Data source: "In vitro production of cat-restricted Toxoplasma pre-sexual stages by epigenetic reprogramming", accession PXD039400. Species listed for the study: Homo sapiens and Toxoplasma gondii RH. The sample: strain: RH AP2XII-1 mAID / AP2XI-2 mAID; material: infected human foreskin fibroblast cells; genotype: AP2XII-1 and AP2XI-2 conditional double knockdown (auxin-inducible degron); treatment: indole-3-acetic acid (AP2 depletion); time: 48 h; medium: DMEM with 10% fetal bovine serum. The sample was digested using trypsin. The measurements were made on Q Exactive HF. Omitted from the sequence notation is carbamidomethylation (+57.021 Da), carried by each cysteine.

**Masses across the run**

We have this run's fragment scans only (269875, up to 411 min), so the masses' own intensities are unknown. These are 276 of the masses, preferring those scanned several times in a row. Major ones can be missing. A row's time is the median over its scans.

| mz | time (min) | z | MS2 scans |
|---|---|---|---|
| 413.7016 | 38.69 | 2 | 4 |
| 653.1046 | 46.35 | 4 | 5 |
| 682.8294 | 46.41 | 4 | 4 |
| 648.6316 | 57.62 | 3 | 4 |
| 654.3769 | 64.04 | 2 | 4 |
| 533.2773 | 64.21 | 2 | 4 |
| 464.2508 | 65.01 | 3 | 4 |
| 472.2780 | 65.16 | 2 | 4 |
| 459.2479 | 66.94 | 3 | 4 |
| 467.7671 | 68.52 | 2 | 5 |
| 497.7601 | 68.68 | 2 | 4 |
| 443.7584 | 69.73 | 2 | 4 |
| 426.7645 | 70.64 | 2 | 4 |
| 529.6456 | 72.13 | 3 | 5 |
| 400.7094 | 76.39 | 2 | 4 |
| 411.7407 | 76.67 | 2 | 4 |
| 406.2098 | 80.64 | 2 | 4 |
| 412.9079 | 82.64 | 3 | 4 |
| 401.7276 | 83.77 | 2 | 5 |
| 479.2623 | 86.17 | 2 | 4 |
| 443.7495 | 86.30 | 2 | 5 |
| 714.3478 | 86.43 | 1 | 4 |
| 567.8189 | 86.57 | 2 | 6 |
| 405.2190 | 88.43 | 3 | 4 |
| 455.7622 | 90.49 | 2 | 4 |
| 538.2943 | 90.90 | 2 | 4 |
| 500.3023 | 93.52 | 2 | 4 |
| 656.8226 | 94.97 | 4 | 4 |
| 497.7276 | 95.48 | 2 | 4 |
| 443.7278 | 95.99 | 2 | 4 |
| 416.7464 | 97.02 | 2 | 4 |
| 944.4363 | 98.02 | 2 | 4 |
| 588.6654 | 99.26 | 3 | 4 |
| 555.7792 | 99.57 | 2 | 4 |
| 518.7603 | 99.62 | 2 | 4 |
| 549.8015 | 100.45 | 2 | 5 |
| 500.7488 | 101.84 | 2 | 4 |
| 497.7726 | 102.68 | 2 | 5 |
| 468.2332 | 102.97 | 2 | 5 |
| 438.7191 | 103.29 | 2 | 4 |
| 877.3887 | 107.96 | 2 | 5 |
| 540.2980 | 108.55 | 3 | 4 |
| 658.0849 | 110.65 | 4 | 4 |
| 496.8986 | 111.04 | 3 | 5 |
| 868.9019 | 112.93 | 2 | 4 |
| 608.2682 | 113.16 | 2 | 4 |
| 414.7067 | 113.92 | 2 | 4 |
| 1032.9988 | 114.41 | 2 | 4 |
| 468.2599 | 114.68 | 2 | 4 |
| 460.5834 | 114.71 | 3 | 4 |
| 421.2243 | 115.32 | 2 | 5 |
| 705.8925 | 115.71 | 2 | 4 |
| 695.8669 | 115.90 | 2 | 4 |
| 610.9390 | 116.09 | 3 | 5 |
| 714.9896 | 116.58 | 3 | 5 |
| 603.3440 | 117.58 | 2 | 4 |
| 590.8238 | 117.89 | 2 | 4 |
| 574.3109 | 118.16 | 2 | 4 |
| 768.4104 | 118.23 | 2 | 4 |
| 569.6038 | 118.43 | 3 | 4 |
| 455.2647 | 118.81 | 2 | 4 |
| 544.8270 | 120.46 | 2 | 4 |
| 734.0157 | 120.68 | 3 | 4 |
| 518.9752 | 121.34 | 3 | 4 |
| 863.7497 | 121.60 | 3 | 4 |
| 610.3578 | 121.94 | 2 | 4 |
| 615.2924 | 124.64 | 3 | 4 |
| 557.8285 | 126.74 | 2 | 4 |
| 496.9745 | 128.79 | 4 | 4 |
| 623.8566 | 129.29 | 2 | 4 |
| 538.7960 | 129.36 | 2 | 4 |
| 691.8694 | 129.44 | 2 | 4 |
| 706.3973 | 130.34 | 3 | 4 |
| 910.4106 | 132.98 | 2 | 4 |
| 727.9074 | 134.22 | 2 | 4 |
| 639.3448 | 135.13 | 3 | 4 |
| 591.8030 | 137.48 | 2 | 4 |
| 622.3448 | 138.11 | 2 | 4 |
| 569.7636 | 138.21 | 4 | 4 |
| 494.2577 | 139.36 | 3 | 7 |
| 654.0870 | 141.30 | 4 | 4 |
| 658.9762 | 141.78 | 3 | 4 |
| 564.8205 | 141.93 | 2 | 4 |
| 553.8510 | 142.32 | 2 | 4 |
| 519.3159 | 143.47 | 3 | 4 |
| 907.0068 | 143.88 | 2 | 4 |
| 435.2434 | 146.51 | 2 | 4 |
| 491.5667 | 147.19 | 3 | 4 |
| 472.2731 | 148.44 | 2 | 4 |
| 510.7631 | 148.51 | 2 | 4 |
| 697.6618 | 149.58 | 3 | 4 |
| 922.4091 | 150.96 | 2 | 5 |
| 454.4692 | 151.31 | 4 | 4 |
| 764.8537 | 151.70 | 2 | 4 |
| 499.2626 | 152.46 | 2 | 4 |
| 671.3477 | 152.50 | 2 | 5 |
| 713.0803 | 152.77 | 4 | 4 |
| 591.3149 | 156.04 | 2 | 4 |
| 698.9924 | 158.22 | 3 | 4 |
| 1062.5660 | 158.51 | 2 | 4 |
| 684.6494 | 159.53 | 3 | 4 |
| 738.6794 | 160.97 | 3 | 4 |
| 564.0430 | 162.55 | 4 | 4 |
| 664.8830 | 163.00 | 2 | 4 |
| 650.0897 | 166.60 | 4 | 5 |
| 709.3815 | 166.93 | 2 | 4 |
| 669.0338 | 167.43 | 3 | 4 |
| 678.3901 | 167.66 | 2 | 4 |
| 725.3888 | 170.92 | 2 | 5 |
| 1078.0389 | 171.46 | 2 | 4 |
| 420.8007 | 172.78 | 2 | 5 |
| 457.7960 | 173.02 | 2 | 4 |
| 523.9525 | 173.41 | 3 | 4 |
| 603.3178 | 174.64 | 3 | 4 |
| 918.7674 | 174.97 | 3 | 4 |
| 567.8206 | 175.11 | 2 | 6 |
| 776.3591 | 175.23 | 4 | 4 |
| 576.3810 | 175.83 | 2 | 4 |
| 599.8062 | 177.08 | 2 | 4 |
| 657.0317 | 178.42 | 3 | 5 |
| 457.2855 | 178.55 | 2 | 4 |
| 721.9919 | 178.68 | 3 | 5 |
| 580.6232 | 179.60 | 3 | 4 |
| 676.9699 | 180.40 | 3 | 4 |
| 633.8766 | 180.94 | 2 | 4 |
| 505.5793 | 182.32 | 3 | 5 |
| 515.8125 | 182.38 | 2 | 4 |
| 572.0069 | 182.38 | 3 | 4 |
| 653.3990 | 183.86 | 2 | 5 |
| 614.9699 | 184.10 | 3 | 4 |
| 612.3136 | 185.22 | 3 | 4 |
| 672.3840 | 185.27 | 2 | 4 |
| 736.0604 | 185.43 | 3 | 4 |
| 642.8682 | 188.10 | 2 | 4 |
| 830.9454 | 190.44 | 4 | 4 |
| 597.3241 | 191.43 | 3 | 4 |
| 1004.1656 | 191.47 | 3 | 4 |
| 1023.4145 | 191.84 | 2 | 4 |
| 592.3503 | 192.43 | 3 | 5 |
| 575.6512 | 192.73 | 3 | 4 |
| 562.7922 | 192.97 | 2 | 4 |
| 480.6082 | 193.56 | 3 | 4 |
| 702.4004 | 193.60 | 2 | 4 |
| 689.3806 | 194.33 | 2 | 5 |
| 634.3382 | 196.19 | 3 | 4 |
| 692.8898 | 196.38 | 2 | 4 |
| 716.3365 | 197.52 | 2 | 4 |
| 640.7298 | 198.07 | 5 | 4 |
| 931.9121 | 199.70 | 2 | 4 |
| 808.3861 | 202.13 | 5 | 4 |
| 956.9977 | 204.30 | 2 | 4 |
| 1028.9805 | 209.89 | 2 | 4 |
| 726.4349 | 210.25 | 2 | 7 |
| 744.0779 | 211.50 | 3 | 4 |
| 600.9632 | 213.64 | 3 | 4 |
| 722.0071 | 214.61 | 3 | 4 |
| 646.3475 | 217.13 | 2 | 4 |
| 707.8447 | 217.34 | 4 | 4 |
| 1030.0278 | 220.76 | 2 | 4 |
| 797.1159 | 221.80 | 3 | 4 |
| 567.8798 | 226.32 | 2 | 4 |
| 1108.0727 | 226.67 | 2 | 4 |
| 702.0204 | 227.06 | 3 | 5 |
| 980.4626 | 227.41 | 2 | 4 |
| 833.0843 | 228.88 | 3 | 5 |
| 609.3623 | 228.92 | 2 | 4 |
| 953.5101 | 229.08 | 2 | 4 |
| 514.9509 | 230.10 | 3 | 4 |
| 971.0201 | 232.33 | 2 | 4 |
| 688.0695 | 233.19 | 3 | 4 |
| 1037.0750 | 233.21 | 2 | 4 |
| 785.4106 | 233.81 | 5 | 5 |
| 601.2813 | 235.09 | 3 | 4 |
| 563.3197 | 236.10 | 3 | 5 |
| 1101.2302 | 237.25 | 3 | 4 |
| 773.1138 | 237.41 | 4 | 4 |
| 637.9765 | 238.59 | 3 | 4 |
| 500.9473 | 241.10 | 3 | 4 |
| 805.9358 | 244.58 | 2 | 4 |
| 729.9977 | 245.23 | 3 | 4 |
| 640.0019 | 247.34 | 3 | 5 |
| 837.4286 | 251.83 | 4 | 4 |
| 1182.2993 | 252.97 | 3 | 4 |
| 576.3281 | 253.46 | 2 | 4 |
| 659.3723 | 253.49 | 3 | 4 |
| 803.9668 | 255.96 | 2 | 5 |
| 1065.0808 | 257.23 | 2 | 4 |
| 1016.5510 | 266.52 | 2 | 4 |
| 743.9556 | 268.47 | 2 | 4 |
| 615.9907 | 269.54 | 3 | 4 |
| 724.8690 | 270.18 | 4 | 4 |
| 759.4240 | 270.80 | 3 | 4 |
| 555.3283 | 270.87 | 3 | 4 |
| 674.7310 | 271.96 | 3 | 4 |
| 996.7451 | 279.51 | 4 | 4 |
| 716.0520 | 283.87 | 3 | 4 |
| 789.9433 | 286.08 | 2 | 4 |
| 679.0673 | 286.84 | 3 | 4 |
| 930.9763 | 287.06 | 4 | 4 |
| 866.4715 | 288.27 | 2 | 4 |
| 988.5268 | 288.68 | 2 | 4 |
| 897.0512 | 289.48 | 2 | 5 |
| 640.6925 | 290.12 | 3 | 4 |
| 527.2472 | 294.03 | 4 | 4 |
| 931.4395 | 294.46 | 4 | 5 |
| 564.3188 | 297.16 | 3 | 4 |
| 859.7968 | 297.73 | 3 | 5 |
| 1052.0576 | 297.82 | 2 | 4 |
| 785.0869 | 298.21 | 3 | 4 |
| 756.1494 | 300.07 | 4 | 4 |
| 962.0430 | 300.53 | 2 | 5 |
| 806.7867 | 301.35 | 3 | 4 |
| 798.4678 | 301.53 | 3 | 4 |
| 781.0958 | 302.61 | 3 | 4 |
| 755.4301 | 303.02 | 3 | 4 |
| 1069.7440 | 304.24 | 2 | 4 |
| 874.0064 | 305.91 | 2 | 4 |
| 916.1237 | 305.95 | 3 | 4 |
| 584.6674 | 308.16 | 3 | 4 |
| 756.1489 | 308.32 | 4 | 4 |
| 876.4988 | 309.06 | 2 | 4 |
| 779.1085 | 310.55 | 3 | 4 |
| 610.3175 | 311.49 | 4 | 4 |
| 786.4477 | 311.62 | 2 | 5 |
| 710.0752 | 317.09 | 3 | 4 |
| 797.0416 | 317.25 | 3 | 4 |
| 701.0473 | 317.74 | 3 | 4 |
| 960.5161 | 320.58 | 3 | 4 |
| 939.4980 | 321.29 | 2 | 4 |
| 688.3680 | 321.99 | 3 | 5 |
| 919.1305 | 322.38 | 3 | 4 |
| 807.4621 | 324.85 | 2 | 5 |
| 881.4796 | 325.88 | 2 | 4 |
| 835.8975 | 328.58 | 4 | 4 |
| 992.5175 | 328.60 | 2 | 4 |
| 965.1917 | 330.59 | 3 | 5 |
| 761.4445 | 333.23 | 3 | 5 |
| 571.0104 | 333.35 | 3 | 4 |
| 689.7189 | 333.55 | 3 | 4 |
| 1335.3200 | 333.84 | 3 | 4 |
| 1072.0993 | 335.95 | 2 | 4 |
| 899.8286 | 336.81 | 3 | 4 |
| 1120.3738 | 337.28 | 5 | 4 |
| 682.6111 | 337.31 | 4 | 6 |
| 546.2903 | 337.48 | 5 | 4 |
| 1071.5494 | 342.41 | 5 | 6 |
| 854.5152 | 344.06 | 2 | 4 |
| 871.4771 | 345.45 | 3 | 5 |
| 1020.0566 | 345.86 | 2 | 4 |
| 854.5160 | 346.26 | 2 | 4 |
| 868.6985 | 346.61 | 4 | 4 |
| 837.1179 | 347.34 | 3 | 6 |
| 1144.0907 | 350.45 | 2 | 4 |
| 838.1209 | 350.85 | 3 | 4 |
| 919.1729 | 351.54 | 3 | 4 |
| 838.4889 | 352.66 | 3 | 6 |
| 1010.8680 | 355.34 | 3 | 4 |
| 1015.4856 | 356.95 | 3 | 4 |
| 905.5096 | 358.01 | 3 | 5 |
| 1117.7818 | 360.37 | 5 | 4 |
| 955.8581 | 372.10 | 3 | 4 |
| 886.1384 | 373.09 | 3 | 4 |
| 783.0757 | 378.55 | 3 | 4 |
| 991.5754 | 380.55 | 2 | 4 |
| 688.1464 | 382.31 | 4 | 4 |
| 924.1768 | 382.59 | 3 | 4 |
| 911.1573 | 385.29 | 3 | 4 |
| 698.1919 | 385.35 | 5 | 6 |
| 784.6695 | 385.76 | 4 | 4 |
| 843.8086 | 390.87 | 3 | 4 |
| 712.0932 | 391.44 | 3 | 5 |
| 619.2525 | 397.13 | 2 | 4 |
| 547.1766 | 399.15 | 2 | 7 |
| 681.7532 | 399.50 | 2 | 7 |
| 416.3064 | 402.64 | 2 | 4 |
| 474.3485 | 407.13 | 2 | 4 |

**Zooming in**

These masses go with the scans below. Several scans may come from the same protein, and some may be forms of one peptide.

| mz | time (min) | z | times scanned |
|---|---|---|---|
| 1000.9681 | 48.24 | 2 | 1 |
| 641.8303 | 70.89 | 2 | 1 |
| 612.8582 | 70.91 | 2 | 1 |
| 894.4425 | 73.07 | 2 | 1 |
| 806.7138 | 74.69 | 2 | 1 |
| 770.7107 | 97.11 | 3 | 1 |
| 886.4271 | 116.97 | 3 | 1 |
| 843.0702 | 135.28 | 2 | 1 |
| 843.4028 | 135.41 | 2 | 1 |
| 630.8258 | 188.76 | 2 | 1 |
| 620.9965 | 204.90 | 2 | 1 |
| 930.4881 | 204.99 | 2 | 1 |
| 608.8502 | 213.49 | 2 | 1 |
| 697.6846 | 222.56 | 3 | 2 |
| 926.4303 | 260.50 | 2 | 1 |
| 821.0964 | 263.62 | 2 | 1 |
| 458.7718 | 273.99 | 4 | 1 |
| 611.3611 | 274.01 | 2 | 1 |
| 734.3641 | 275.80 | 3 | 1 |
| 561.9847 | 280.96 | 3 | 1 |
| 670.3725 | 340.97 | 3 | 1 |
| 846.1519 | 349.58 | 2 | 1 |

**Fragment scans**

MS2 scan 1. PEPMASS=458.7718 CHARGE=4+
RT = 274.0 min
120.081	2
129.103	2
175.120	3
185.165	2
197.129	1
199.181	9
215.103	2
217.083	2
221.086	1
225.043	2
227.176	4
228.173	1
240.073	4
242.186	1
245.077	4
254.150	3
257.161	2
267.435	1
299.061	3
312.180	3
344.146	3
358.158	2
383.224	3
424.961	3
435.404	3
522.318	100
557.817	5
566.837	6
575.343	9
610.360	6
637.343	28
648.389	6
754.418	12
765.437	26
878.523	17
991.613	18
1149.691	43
Peaks accounted for:
175.12 → y1
312.18 → y2
522.32 → y4
637.34 → y5
765.44 → y6
383.22 → y6 2+
878.52 → y7
991.61 → y8
1149.69 → y10
575.34 → y10 2+
227.18 → b2
566.84 → y10-NH3 2+
199.18 → a2
215.10 → internal-VD
217.08 → internal-DE-CO
242.19 → internal-LK
245.08 → internal-DE
344.15 → internal-VDE
Putative peptide: LLVDELGTLLKDPLHR - confident, 99%

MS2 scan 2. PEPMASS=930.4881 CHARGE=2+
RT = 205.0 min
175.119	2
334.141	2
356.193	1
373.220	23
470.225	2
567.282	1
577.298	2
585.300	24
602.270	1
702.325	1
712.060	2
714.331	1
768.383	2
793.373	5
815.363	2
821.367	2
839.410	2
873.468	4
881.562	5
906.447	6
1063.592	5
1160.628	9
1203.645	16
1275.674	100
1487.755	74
Peaks accounted for:
175.12 → y1
373.22 → y3
585.30 → y5
334.14 → b3
1063.59 → b9
1275.67 → b11
1487.76 → b13
356.19 → y3-NH3
Putative peptide: DAFLLYALRPDPDPTR - fairly confident, 90%

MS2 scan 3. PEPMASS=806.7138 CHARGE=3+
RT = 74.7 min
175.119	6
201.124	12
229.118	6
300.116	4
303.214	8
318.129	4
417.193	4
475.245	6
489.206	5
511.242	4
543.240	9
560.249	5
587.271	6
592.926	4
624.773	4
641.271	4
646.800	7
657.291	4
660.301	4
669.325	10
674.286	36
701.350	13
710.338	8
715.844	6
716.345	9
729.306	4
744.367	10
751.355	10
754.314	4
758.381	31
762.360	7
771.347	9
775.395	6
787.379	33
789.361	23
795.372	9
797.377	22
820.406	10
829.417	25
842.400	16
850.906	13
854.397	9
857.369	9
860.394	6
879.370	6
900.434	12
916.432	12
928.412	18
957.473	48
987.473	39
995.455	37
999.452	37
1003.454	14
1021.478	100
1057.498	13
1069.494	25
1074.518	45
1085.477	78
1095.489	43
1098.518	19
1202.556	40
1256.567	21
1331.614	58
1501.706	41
Peaks accounted for:
175.12 → y1
303.21 → y2
701.35 → y6
758.38 → y7
829.42 → y8
987.47 → y10
1074.52 → y11
1202.56 → y12
1331.61 → y13
715.84 → y14 2+
1501.71 → y15
751.36 → y15 2+
850.91 → y17 2+
916.43 → y18 2+
995.46 → y20 2+
1095.49 → y22 2+
229.12 → b2
587.27 → b6
1057.50 → y11-NH3
842.40 → y17-NH3 2+
1069.49 → b11-H2O
201.12 → a2
716.35 → y14 2+ isotope
Putative peptide: EVAESAMQAAVEQSSAAGPGEDKR - confident, 99%

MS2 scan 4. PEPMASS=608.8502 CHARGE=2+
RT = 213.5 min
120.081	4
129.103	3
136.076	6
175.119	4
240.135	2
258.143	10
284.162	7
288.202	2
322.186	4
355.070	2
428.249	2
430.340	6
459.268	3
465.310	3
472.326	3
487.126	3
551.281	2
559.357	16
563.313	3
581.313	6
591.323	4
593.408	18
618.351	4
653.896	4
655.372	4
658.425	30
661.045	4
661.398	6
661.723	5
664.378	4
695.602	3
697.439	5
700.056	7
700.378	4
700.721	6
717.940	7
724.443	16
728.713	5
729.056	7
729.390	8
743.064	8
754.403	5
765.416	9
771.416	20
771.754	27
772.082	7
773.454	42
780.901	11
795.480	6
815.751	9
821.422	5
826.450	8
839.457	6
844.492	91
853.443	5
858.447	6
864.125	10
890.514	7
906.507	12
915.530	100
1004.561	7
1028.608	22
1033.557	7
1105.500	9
Peaks accounted for:
175.12 → y1
288.20 → y2
472.33 → y4
559.36 → y5
658.43 → y6
773.45 → y7
844.49 → y8
915.53 → y9
1028.61 → y10
284.16 → b3-H2O
Putative peptide: TSLAADVSAILR - confident, 99%

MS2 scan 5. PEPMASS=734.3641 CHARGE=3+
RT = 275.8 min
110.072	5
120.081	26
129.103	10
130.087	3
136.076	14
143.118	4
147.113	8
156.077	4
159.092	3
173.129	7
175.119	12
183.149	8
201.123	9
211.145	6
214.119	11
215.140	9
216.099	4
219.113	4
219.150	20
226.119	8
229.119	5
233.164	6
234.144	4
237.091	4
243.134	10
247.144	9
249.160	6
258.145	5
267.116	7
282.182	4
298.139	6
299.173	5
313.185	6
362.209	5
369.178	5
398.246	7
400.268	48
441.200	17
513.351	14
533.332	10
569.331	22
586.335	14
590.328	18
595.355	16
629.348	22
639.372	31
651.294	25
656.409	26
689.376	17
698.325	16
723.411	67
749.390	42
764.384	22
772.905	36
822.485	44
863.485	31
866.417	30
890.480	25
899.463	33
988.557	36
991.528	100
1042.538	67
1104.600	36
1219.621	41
Peaks accounted for:
175.12 → y1
400.27 → y3
586.34 → y5
749.39 → y6
991.53 → y8
1104.60 → y9
1219.62 → y10
772.91 → y13 2+
247.14 → b2
866.42 → b7
764.38 → y13-NH3 2+
219.15 → a2
441.20 → internal-DPLD
120.08 → F immonium
136.08 → Y immonium
Putative peptide: FVYMDPLDDLEIYADPKR picked at isotope +1 - confident, 99%

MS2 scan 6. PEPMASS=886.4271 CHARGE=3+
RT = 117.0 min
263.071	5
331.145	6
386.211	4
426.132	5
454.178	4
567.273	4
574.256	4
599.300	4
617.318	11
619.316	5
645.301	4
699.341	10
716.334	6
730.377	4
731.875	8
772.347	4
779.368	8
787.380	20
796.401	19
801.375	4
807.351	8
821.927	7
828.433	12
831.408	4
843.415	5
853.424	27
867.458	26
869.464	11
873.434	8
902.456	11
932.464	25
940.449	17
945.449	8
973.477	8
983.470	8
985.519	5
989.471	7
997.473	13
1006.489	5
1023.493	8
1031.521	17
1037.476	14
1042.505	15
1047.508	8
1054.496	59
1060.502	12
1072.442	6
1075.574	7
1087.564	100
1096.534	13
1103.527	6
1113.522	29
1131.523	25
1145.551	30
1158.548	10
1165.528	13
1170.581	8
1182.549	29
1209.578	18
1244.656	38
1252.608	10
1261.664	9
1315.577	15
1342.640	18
Peaks accounted for:
386.21 → y4
699.34 → y7
796.40 → y8
853.42 → y9
940.45 → y10
997.47 → y11
1054.50 → y12
1182.55 → y13
1006.49 → y21 2+
574.26 → b5
645.30 → b6
716.33 → b7
787.38 → b8
1060.50 → b10
1131.52 → b11
779.37 → y8-NH3
1037.48 → y12-NH3
1165.53 → y13-NH3
1113.52 → b11-H2O
1103.53 → a11
Putative peptide: TTAYHAAAWSAPFVQGGSGPPSEGPGR picked at isotope +1 - confident, 99%

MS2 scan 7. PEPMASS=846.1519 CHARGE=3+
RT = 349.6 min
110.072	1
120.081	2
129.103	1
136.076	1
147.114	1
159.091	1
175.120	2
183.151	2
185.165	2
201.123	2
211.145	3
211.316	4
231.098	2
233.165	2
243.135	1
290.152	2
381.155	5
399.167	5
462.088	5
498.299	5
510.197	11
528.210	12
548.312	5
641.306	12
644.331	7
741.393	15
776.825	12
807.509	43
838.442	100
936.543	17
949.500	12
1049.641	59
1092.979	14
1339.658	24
Peaks accounted for:
175.12 → y1
644.33 → y6
741.39 → y7
838.44 → y8
201.12 → b2
Putative peptide: SLPLPLPLLPALSDSALPPPPSSTR - tentative, 60%

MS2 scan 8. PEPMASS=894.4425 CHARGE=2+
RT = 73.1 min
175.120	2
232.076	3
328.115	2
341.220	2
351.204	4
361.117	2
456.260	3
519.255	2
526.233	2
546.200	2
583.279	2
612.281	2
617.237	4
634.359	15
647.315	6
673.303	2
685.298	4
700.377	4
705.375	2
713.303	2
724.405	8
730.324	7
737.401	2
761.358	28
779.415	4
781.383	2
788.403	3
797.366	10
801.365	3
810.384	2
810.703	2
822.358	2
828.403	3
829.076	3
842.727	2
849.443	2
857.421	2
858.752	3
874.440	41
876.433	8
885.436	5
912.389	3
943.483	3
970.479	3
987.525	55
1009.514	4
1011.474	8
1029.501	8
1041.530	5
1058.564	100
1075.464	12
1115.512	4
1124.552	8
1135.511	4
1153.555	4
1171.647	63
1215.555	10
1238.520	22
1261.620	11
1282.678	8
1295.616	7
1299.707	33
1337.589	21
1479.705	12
Peaks accounted for:
175.12 → y1
519.26 → y4
647.32 → y5
761.36 → y6
874.44 → y7
987.53 → y8
1058.56 → y9
1171.65 → y10
1299.71 → y11
232.08 → b2
361.12 → b3
617.24 → b5
730.32 → b6
801.37 → b7
857.42 → y7-NH3
1041.53 → y9-NH3
1282.68 → y11-NH3
705.38 → y12-H2O 2+
1009.51 → b9-H2O
1124.55 → b10-NH3
885.44 → precursor-H2O 2+
341.22 → internal-LLN
546.20 → internal-CEQQ
Putative peptide: ACEQQLALLNQQSER - confident, 99%

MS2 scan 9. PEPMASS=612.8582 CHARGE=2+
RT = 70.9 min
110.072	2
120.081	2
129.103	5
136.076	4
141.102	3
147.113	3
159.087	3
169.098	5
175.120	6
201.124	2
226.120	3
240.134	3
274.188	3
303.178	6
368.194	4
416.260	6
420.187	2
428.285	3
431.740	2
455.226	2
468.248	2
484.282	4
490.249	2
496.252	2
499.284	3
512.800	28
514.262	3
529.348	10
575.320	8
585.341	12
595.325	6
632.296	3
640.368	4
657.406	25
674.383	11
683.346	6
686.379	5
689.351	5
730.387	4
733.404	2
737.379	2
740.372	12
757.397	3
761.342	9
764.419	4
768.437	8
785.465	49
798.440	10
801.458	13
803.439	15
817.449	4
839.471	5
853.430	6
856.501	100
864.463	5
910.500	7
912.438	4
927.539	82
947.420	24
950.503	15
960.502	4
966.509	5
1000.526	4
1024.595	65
Peaks accounted for:
175.12 → y1
303.18 → y2
416.26 → y3
529.35 → y4
657.41 → y5
785.47 → y6
856.50 → y7
927.54 → y8
1024.60 → y9
512.80 → y9 2+
201.12 → b2
768.44 → y6-NH3
839.47 → y7-NH3
141.10 → internal-PA-CO
169.10 → internal-PA
240.13 → internal-PAA
368.19 → internal-PAAQ
496.25 → internal-PAAQQ
Putative peptide: LSPAAQQLLQR - confident, 99%

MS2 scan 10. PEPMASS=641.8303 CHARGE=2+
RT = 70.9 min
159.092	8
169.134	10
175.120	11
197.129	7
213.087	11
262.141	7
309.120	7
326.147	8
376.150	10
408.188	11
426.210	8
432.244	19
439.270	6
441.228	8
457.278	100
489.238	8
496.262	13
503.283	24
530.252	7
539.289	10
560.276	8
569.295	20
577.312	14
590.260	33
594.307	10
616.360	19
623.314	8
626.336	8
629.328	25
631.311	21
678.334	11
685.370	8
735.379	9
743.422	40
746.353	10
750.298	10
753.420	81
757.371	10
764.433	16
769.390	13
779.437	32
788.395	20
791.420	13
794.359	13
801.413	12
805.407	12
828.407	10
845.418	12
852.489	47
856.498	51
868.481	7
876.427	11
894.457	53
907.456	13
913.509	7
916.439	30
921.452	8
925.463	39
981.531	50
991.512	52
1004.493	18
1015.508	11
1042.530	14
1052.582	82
Peaks accounted for:
175.12 → y1
432.24 → y3
569.30 → y4
753.42 → y6
852.49 → y7
981.53 → y8
1052.58 → y9
577.31 → y10 2+
530.25 → b5
623.31 → y5-NH3
213.09 → b2-H2O
159.09 → W immonium
Putative peptide: ETAEVIAHWAR - confident, 99%

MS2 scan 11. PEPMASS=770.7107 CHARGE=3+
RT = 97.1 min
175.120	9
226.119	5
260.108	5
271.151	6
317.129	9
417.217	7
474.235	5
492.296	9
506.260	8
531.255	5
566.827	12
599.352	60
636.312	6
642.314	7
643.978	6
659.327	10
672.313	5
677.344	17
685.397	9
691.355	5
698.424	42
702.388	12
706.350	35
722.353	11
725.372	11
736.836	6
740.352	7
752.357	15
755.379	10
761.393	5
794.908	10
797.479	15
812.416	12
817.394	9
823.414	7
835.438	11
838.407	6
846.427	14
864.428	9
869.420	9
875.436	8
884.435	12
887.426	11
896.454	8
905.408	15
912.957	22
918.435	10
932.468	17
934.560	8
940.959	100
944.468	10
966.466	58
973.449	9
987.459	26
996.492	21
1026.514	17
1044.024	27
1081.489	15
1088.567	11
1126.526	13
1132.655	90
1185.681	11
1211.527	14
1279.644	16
Peaks accounted for:
175.12 → y1
599.35 → y5
698.42 → y6
797.48 → y7
934.56 → y8
1132.66 → y10
566.83 → y10 2+
940.96 → y20 2+
260.11 → b2
317.13 → b3
846.43 → y17-H2O 2+
875.44 → y18-NH3 2+
Putative peptide: VCGLGGGSSSGSGDPTHVVPVLDR - fairly confident, 90%

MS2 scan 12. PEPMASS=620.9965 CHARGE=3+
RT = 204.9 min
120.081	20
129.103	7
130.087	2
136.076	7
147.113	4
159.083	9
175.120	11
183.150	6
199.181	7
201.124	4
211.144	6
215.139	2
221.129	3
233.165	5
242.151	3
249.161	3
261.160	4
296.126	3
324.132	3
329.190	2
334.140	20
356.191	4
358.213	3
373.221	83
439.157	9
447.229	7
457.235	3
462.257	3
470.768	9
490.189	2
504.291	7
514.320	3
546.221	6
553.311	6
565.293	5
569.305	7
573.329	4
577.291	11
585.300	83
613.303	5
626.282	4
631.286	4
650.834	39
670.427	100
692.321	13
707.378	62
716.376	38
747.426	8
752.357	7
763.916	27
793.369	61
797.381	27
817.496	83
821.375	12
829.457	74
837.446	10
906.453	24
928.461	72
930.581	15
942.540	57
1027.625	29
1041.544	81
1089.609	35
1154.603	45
Peaks accounted for:
175.12 → y1
373.22 → y3
585.30 → y5
797.38 → y7
569.31 → y10 2+
650.83 → y11 2+
707.38 → y12 2+
763.92 → y13 2+
334.14 → b3
447.23 → b4
356.19 → y3-NH3
504.29 → internal-YALR
120.08 → F immonium
136.08 → Y immonium
Putative peptide: DAFLLYALRPDPDPTR picked at isotope +1 - confident, 99%

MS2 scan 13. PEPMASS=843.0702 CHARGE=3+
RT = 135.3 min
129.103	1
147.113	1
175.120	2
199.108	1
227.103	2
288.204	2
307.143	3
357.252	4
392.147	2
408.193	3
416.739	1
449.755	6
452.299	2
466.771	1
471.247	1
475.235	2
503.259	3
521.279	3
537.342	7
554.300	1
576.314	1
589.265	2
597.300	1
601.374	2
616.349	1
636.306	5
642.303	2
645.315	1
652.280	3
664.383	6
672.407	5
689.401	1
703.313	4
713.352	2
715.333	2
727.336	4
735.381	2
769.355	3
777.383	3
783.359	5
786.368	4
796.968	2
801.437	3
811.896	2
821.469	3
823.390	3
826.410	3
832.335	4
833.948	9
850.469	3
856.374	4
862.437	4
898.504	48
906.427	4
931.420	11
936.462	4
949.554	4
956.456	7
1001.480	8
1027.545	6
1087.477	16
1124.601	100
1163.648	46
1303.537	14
Peaks accounted for:
175.12 → y1
288.20 → y2
601.37 → y5
672.41 → y6
898.50 → y8
449.76 → y8 2+
1027.55 → y9
1124.60 → y10
832.34 → b8
1303.54 → b13
199.11 → internal-PE-CO
227.10 → internal-PE
Putative peptide: SEGDEKGEVAGEDVPEPEALAELR picked at isotope +1 - fairly confident, 90%

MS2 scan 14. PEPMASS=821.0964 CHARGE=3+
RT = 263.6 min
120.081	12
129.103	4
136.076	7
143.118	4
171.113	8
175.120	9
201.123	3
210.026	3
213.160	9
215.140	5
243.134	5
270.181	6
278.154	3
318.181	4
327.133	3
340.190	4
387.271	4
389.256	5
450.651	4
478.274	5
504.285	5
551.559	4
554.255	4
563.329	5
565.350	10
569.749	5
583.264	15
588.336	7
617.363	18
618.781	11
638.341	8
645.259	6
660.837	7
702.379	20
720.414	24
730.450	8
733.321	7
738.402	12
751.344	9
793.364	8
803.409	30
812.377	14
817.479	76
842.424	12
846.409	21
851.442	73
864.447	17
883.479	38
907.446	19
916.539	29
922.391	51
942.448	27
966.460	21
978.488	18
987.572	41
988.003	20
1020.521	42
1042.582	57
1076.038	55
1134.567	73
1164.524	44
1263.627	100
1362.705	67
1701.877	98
Peaks accounted for:
175.12 → y1
387.27 → y3
720.41 → y5
883.48 → y6
1020.52 → y7
1134.57 → y8
1263.63 → y9
1362.71 → y10
738.40 → y11 2+
1701.88 → y13
851.44 → y13 2+
171.11 → b2
270.18 → b3
842.42 → y13-H2O 2+
978.49 → y16-H2O 2+
143.12 → a2
213.16 → internal-LV
215.14 → internal-EL-CO
243.13 → internal-EL
318.18 → internal-VFA
340.19 → internal-PEL
120.08 → F immonium
136.08 → Y immonium
Putative peptide: AVVFAANSPELVENHYWFVLR - confident, 99%

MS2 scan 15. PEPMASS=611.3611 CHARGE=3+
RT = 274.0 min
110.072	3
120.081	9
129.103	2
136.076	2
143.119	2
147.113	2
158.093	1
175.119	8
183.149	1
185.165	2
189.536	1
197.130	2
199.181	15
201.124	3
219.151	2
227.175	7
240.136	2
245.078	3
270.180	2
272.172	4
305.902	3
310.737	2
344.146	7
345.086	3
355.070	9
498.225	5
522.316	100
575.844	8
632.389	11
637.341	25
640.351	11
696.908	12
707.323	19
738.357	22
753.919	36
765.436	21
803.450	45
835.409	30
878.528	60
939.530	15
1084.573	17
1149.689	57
Same neutral mass as scan 1, at another charge and at about the same time. Shared peaks include scan 1's b2, y1, y4, y5, y6, y7 and y10.
Peaks accounted for:
175.12 → y1
522.32 → y4
637.34 → y5
765.44 → y6
878.53 → y7
1149.69 → y10
753.92 → y13 2+
803.45 → y14 2+
227.18 → b2
158.09 → y1-NH3
199.18 → a2
245.08 → internal-DE
344.15 → internal-VDE
110.07 → H immonium
Putative peptide: LLVDELGTLLKDPLHR - confident, 99%

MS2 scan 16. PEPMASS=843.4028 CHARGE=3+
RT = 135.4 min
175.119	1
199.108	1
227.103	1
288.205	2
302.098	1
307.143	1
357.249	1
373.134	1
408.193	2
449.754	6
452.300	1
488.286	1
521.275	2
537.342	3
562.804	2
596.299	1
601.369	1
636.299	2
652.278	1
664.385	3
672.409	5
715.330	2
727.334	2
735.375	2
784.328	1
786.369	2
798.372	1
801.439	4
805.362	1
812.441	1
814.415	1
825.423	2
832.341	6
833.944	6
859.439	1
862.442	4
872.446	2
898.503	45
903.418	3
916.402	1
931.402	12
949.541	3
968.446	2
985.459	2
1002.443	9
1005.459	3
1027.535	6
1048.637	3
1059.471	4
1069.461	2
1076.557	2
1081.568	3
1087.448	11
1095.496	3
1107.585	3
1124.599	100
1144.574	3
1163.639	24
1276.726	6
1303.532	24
Peaks accounted for:
175.12 → y1
288.21 → y2
488.29 → y4
601.37 → y5
672.41 → y6
801.44 → y7
898.50 → y8
449.75 → y8 2+
1027.54 → y9
1124.60 → y10
562.80 → y10 2+
832.34 → b8
931.40 → b9
1002.44 → b10
1059.47 → b11
1303.53 → b13
652.28 → b13 2+
1107.59 → y10-NH3
199.11 → internal-PE-CO
227.10 → internal-PE
302.10 → internal-EGD
373.13 → internal-AGED
Putative peptide: SEGDEKGEVAGEDVPEPEALAELR picked at isotope +2 - confident, 99%

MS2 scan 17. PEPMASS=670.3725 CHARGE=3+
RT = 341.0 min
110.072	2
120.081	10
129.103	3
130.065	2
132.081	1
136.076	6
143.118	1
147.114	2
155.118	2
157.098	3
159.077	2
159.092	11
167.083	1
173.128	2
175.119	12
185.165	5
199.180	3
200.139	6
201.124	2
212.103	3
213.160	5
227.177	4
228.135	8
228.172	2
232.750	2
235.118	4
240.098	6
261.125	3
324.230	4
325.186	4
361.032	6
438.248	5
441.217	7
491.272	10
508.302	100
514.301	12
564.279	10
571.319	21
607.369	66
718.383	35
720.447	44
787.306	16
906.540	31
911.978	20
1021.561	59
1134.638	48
Peaks accounted for:
175.12 → y1
508.30 → y4
607.37 → y5
720.45 → y6
906.54 → y7
1021.56 → y8
1134.64 → y9
491.27 → y4-NH3
240.10 → b2-NH3
185.17 → internal-LV-CO
199.18 → internal-IL-CO
213.16 → internal-LV
227.18 → internal-IL
235.12 → internal-PH
110.07 → H immonium
136.08 → Y immonium
159.09 → W immonium
Putative peptide: QQLQTYILDWLVPHVR - fairly confident, 90%

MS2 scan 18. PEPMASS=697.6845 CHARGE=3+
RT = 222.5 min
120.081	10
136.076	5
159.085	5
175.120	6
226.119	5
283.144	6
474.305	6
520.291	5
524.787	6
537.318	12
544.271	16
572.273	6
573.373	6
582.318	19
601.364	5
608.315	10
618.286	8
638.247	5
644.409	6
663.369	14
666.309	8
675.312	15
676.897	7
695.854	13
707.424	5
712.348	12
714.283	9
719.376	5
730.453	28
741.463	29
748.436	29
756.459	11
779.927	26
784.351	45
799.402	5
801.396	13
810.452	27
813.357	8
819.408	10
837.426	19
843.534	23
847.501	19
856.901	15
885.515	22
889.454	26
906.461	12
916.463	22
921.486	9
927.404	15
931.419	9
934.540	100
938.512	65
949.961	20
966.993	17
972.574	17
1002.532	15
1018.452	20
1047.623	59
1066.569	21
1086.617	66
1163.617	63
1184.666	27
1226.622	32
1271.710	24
Peaks accounted for:
175.12 → y1
601.36 → y5
748.44 → y6
847.50 → y7
934.54 → y8
1047.62 → y9
1184.67 → y10
1271.71 → y11
779.93 → y14 2+
837.43 → y15 2+
916.46 → y17 2+
966.99 → y18 2+
663.37 → y12-NH3 2+
949.96 → b19-H2O 2+
120.08 → F immonium
Putative peptide: GTTGTDSEASHLSVFLEAIR - confident, 99%

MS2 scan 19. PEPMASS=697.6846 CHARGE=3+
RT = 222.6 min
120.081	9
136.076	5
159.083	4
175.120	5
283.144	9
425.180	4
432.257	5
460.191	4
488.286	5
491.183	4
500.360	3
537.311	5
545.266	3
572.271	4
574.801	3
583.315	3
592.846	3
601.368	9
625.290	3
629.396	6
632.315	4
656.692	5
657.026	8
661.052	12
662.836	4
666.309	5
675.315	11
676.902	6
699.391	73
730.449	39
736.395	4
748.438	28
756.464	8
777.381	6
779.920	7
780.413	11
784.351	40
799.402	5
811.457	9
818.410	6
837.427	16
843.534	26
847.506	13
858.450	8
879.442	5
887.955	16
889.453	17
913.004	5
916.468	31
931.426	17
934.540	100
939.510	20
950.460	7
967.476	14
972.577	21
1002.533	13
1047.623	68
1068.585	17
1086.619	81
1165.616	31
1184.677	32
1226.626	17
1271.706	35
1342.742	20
Same precursor as scan 18 and at about the same time. Recurring here: that scan's y7, y8, y9, y10, y11, y14 2+, y15 2+ and y17 2+.
Peaks accounted for:
175.12 → y1
488.29 → y4
601.37 → y5
748.44 → y6
847.51 → y7
934.54 → y8
1047.62 → y9
1184.68 → y10
592.85 → y10 2+
1271.71 → y11
1342.74 → y12
736.40 → y13 2+
779.92 → y14 2+
837.43 → y15 2+
887.96 → y16 2+
916.47 → y17 2+
879.44 → y16-NH3 2+
425.18 → internal-EASH
120.08 → F immonium
Putative peptide: GTTGTDSEASHLSVFLEAIR - confident, 99%

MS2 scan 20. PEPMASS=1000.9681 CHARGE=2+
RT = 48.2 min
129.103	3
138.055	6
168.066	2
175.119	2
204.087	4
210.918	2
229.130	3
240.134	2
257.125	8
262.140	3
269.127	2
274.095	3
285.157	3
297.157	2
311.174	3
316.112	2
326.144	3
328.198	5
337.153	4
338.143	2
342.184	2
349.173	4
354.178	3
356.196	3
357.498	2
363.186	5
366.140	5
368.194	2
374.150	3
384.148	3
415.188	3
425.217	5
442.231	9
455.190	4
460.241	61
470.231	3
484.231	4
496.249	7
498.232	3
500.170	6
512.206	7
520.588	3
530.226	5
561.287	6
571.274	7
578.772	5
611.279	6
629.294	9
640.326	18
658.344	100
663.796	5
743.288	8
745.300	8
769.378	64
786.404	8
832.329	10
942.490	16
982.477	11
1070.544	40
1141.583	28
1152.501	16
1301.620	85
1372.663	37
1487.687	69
Peaks accounted for:
363.19 → y3
460.24 → y4
561.29 → y5
658.34 → y6
786.40 → y7
942.49 → y9
1070.54 → y11
1141.58 → y12
1301.62 → y13
1372.66 → y14
1487.69 → y15
285.16 → b4
356.20 → b5
629.29 → b8
442.23 → y4-H2O
640.33 → y6-H2O
769.38 → y7-NH3
982.48 → y10-NH3
425.22 → b6-H2O
496.25 → b7-H2O
611.28 → b8-H2O
129.10 → a2
328.20 → a5
257.13 → internal-GAGA
374.15 → internal-ACAA
Putative peptide: VGAGASADACAAGGVQPTPSEK - fairly confident, 90%

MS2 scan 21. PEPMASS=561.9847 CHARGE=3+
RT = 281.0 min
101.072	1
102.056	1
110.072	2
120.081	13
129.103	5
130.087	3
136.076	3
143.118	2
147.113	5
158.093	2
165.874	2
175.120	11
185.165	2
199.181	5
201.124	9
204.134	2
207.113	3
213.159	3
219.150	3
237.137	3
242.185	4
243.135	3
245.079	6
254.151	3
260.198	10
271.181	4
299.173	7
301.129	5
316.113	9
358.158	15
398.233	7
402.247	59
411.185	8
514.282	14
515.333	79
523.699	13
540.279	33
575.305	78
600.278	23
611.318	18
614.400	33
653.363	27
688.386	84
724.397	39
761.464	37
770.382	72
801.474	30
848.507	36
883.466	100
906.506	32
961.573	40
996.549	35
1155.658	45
Peaks accounted for:
147.11 → y1
260.20 → y2
575.31 → y5
688.39 → y6
801.47 → y7
301.13 → b2
600.28 → b5
770.38 → b7
883.47 → b8
996.55 → b9
129.10 → y1-H2O
130.09 → y1-NH3
242.19 → y2-H2O
243.14 → internal-LE
245.08 → internal-ED
316.11 → internal-AED
358.16 → internal-EDL
102.06 → E immonium
110.07 → H immonium
136.08 → Y immonium
Putative peptide: YHGLELGLLLAEDLK - confident, 99%
Apparently also in the isolation window: IPSQNIAISFVLGGIR [z=3] - y1 175.12, y4 402.25, y5 515.33, b5 540.28, y6 614.40, b6 653.36, b7 724.40, y7 761.46

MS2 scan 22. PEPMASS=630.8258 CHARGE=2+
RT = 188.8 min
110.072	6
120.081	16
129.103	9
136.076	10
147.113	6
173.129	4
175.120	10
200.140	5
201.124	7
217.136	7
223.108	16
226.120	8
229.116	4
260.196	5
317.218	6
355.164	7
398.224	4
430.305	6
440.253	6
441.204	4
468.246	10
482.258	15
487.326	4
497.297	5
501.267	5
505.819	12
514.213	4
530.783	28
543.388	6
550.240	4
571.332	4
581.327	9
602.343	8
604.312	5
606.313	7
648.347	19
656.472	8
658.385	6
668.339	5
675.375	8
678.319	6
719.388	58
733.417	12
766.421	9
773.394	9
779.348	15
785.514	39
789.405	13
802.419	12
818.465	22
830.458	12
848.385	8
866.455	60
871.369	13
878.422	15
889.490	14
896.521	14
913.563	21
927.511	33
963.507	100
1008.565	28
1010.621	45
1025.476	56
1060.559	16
Peaks accounted for:
175.12 → y1
648.35 → y5
719.39 → y6
866.46 → y7
963.51 → y8
482.26 → y8 2+
1060.56 → y9
530.78 → y9 2+
120.08 → F immonium
Putative peptide: AEPPFASLWSR - fairly confident, 95%
Apparently also in the isolation window: SYPQELLLGLK [z=2] - y1 147.11, y2 260.20, y3 317.22, y4 430.31, y5 543.39, y6 656.47, y7 785.51, y9 1010.62

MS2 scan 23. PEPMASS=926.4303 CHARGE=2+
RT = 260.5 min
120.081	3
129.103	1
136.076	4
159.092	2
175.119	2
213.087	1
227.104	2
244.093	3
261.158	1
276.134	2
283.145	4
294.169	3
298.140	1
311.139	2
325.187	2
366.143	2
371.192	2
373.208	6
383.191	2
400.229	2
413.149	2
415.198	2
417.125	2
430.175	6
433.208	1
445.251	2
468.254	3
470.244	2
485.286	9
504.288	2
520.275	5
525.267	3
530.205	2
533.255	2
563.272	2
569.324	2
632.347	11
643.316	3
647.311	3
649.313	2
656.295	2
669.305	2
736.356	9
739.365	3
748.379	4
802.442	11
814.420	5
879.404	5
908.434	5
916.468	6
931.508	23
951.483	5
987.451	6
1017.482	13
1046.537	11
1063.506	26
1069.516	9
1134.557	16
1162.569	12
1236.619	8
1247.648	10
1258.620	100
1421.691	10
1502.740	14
Peaks accounted for:
175.12 → y1
485.29 → y4
632.35 → y5
931.51 → y7
1046.54 → y8
1258.62 → y10
1421.69 → y11
244.09 → b2
430.18 → b3
468.25 → y4-NH3
413.15 → b3-NH3
213.09 → internal-PD
261.16 → internal-IF
415.20 → internal-DWI
120.08 → F immonium
136.08 → Y immonium
159.09 → W immonium
Putative peptide: QDWYPDDWIFPNVR picked at isotope +1 - confident, 99%

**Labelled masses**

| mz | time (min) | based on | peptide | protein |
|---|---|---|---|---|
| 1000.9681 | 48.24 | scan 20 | VGAGASADACAAGGVQPTPSEK | RNA pseudouridine synthase superfamily protein (A0A7J6KCI1) |
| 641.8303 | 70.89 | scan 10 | ETAEVIAHWAR | RNA pseudouridine synthase superfamily protein (A0A7J6KCI1) |
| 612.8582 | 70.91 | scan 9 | LSPAAQQLLQR | RNA pseudouridine synthase superfamily protein (A0A7J6KCI1) |
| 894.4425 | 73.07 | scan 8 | ACEQQLALLNQQSER | RNA pseudouridine synthase superfamily protein (A0A7J6KCI1) |
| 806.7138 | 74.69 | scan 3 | EVAESAMQAAVEQSSAAGPGEDKR | RNA pseudouridine synthase superfamily protein (A0A7J6KCI1) |
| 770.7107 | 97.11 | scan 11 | VCGLGGGSSSGSGDPTHVVPVLDR | RNA pseudouridine synthase superfamily protein (A0A7J6KCI1) |
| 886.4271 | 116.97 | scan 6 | TTAYHAAAWSAPFVQGGSGPPSEGPGR picked at isotope +1 | RNA pseudouridine synthase superfamily protein (A0A7J6KCI1) |
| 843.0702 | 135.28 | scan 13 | SEGDEKGEVAGEDVPEPEALAELR picked at isotope +1 | RNA pseudouridine synthase superfamily protein (A0A7J6KCI1) |
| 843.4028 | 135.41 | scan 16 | SEGDEKGEVAGEDVPEPEALAELR picked at isotope +2 | RNA pseudouridine synthase superfamily protein (A0A7J6KCI1) |
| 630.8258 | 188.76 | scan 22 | AEPPFASLWSR | RNA pseudouridine synthase superfamily protein (A0A7J6KCI1) |
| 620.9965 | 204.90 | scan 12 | DAFLLYALRPDPDPTR picked at isotope +1 | RNA pseudouridine synthase superfamily protein (A0A7J6KCI1) |
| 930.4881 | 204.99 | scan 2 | DAFLLYALRPDPDPTR | RNA pseudouridine synthase superfamily protein (A0A7J6KCI1) |
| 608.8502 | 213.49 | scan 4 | TSLAADVSAILR | RNA pseudouridine synthase superfamily protein (A0A7J6KCI1) |
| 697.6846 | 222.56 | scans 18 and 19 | GTTGTDSEASHLSVFLEAIR | RNA pseudouridine synthase superfamily protein (A0A7J6KCI1) |
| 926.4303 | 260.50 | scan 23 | QDWYPDDWIFPNVR picked at isotope +1 | RNA pseudouridine synthase superfamily protein (A0A7J6KCI1) |
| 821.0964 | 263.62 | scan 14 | AVVFAANSPELVENHYWFVLR | RNA pseudouridine synthase superfamily protein (A0A7J6KCI1) |
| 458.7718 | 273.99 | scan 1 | LLVDELGTLLKDPLHR | RNA pseudouridine synthase superfamily protein (A0A7J6KCI1) |
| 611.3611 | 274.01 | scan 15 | LLVDELGTLLKDPLHR | RNA pseudouridine synthase superfamily protein (A0A7J6KCI1) |
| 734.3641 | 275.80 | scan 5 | FVYMDPLDDLEIYADPKR picked at isotope +1 | RNA pseudouridine synthase superfamily protein (A0A7J6KCI1) |
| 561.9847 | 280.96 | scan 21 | YHGLELGLLLAEDLK | RNA pseudouridine synthase superfamily protein (A0A7J6KCI1) |
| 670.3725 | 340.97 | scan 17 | QQLQTYILDWLVPHVR | RNA pseudouridine synthase superfamily protein (A0A7J6KCI1) |
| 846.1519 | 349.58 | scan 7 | SLPLPLPLLPALSDSALPPPPSSTR (uncertain) | RNA pseudouridine synthase superfamily protein (A0A7J6KCI1), if the peptide is right |

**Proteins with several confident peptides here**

- Scans 1, 2, 3, 4, 5, 6, 8, 9, 10, 11, 12, 13, 14, 15, 16, 17, 18, 19, 20, 21, 22 and 23: 18 peptides of RNA pseudouridine synthase superfamily protein (TGRH88_018110, A0A7J6KCI1, Toxoplasma gondii). These scans cover residues 1199-1232, 1292-1302, 1547-1573, 2239-2259, 2429-2439, 2448-2463, 2491-2512, 2536-2559, 2933-2944, 3061-3084, 3226-3240, 3363-3377, 3387-3402, 3408-3425, 3518-3533, 3934-3957 and 4014-4024 of its 6535 residues. Scan 7 may belong here too.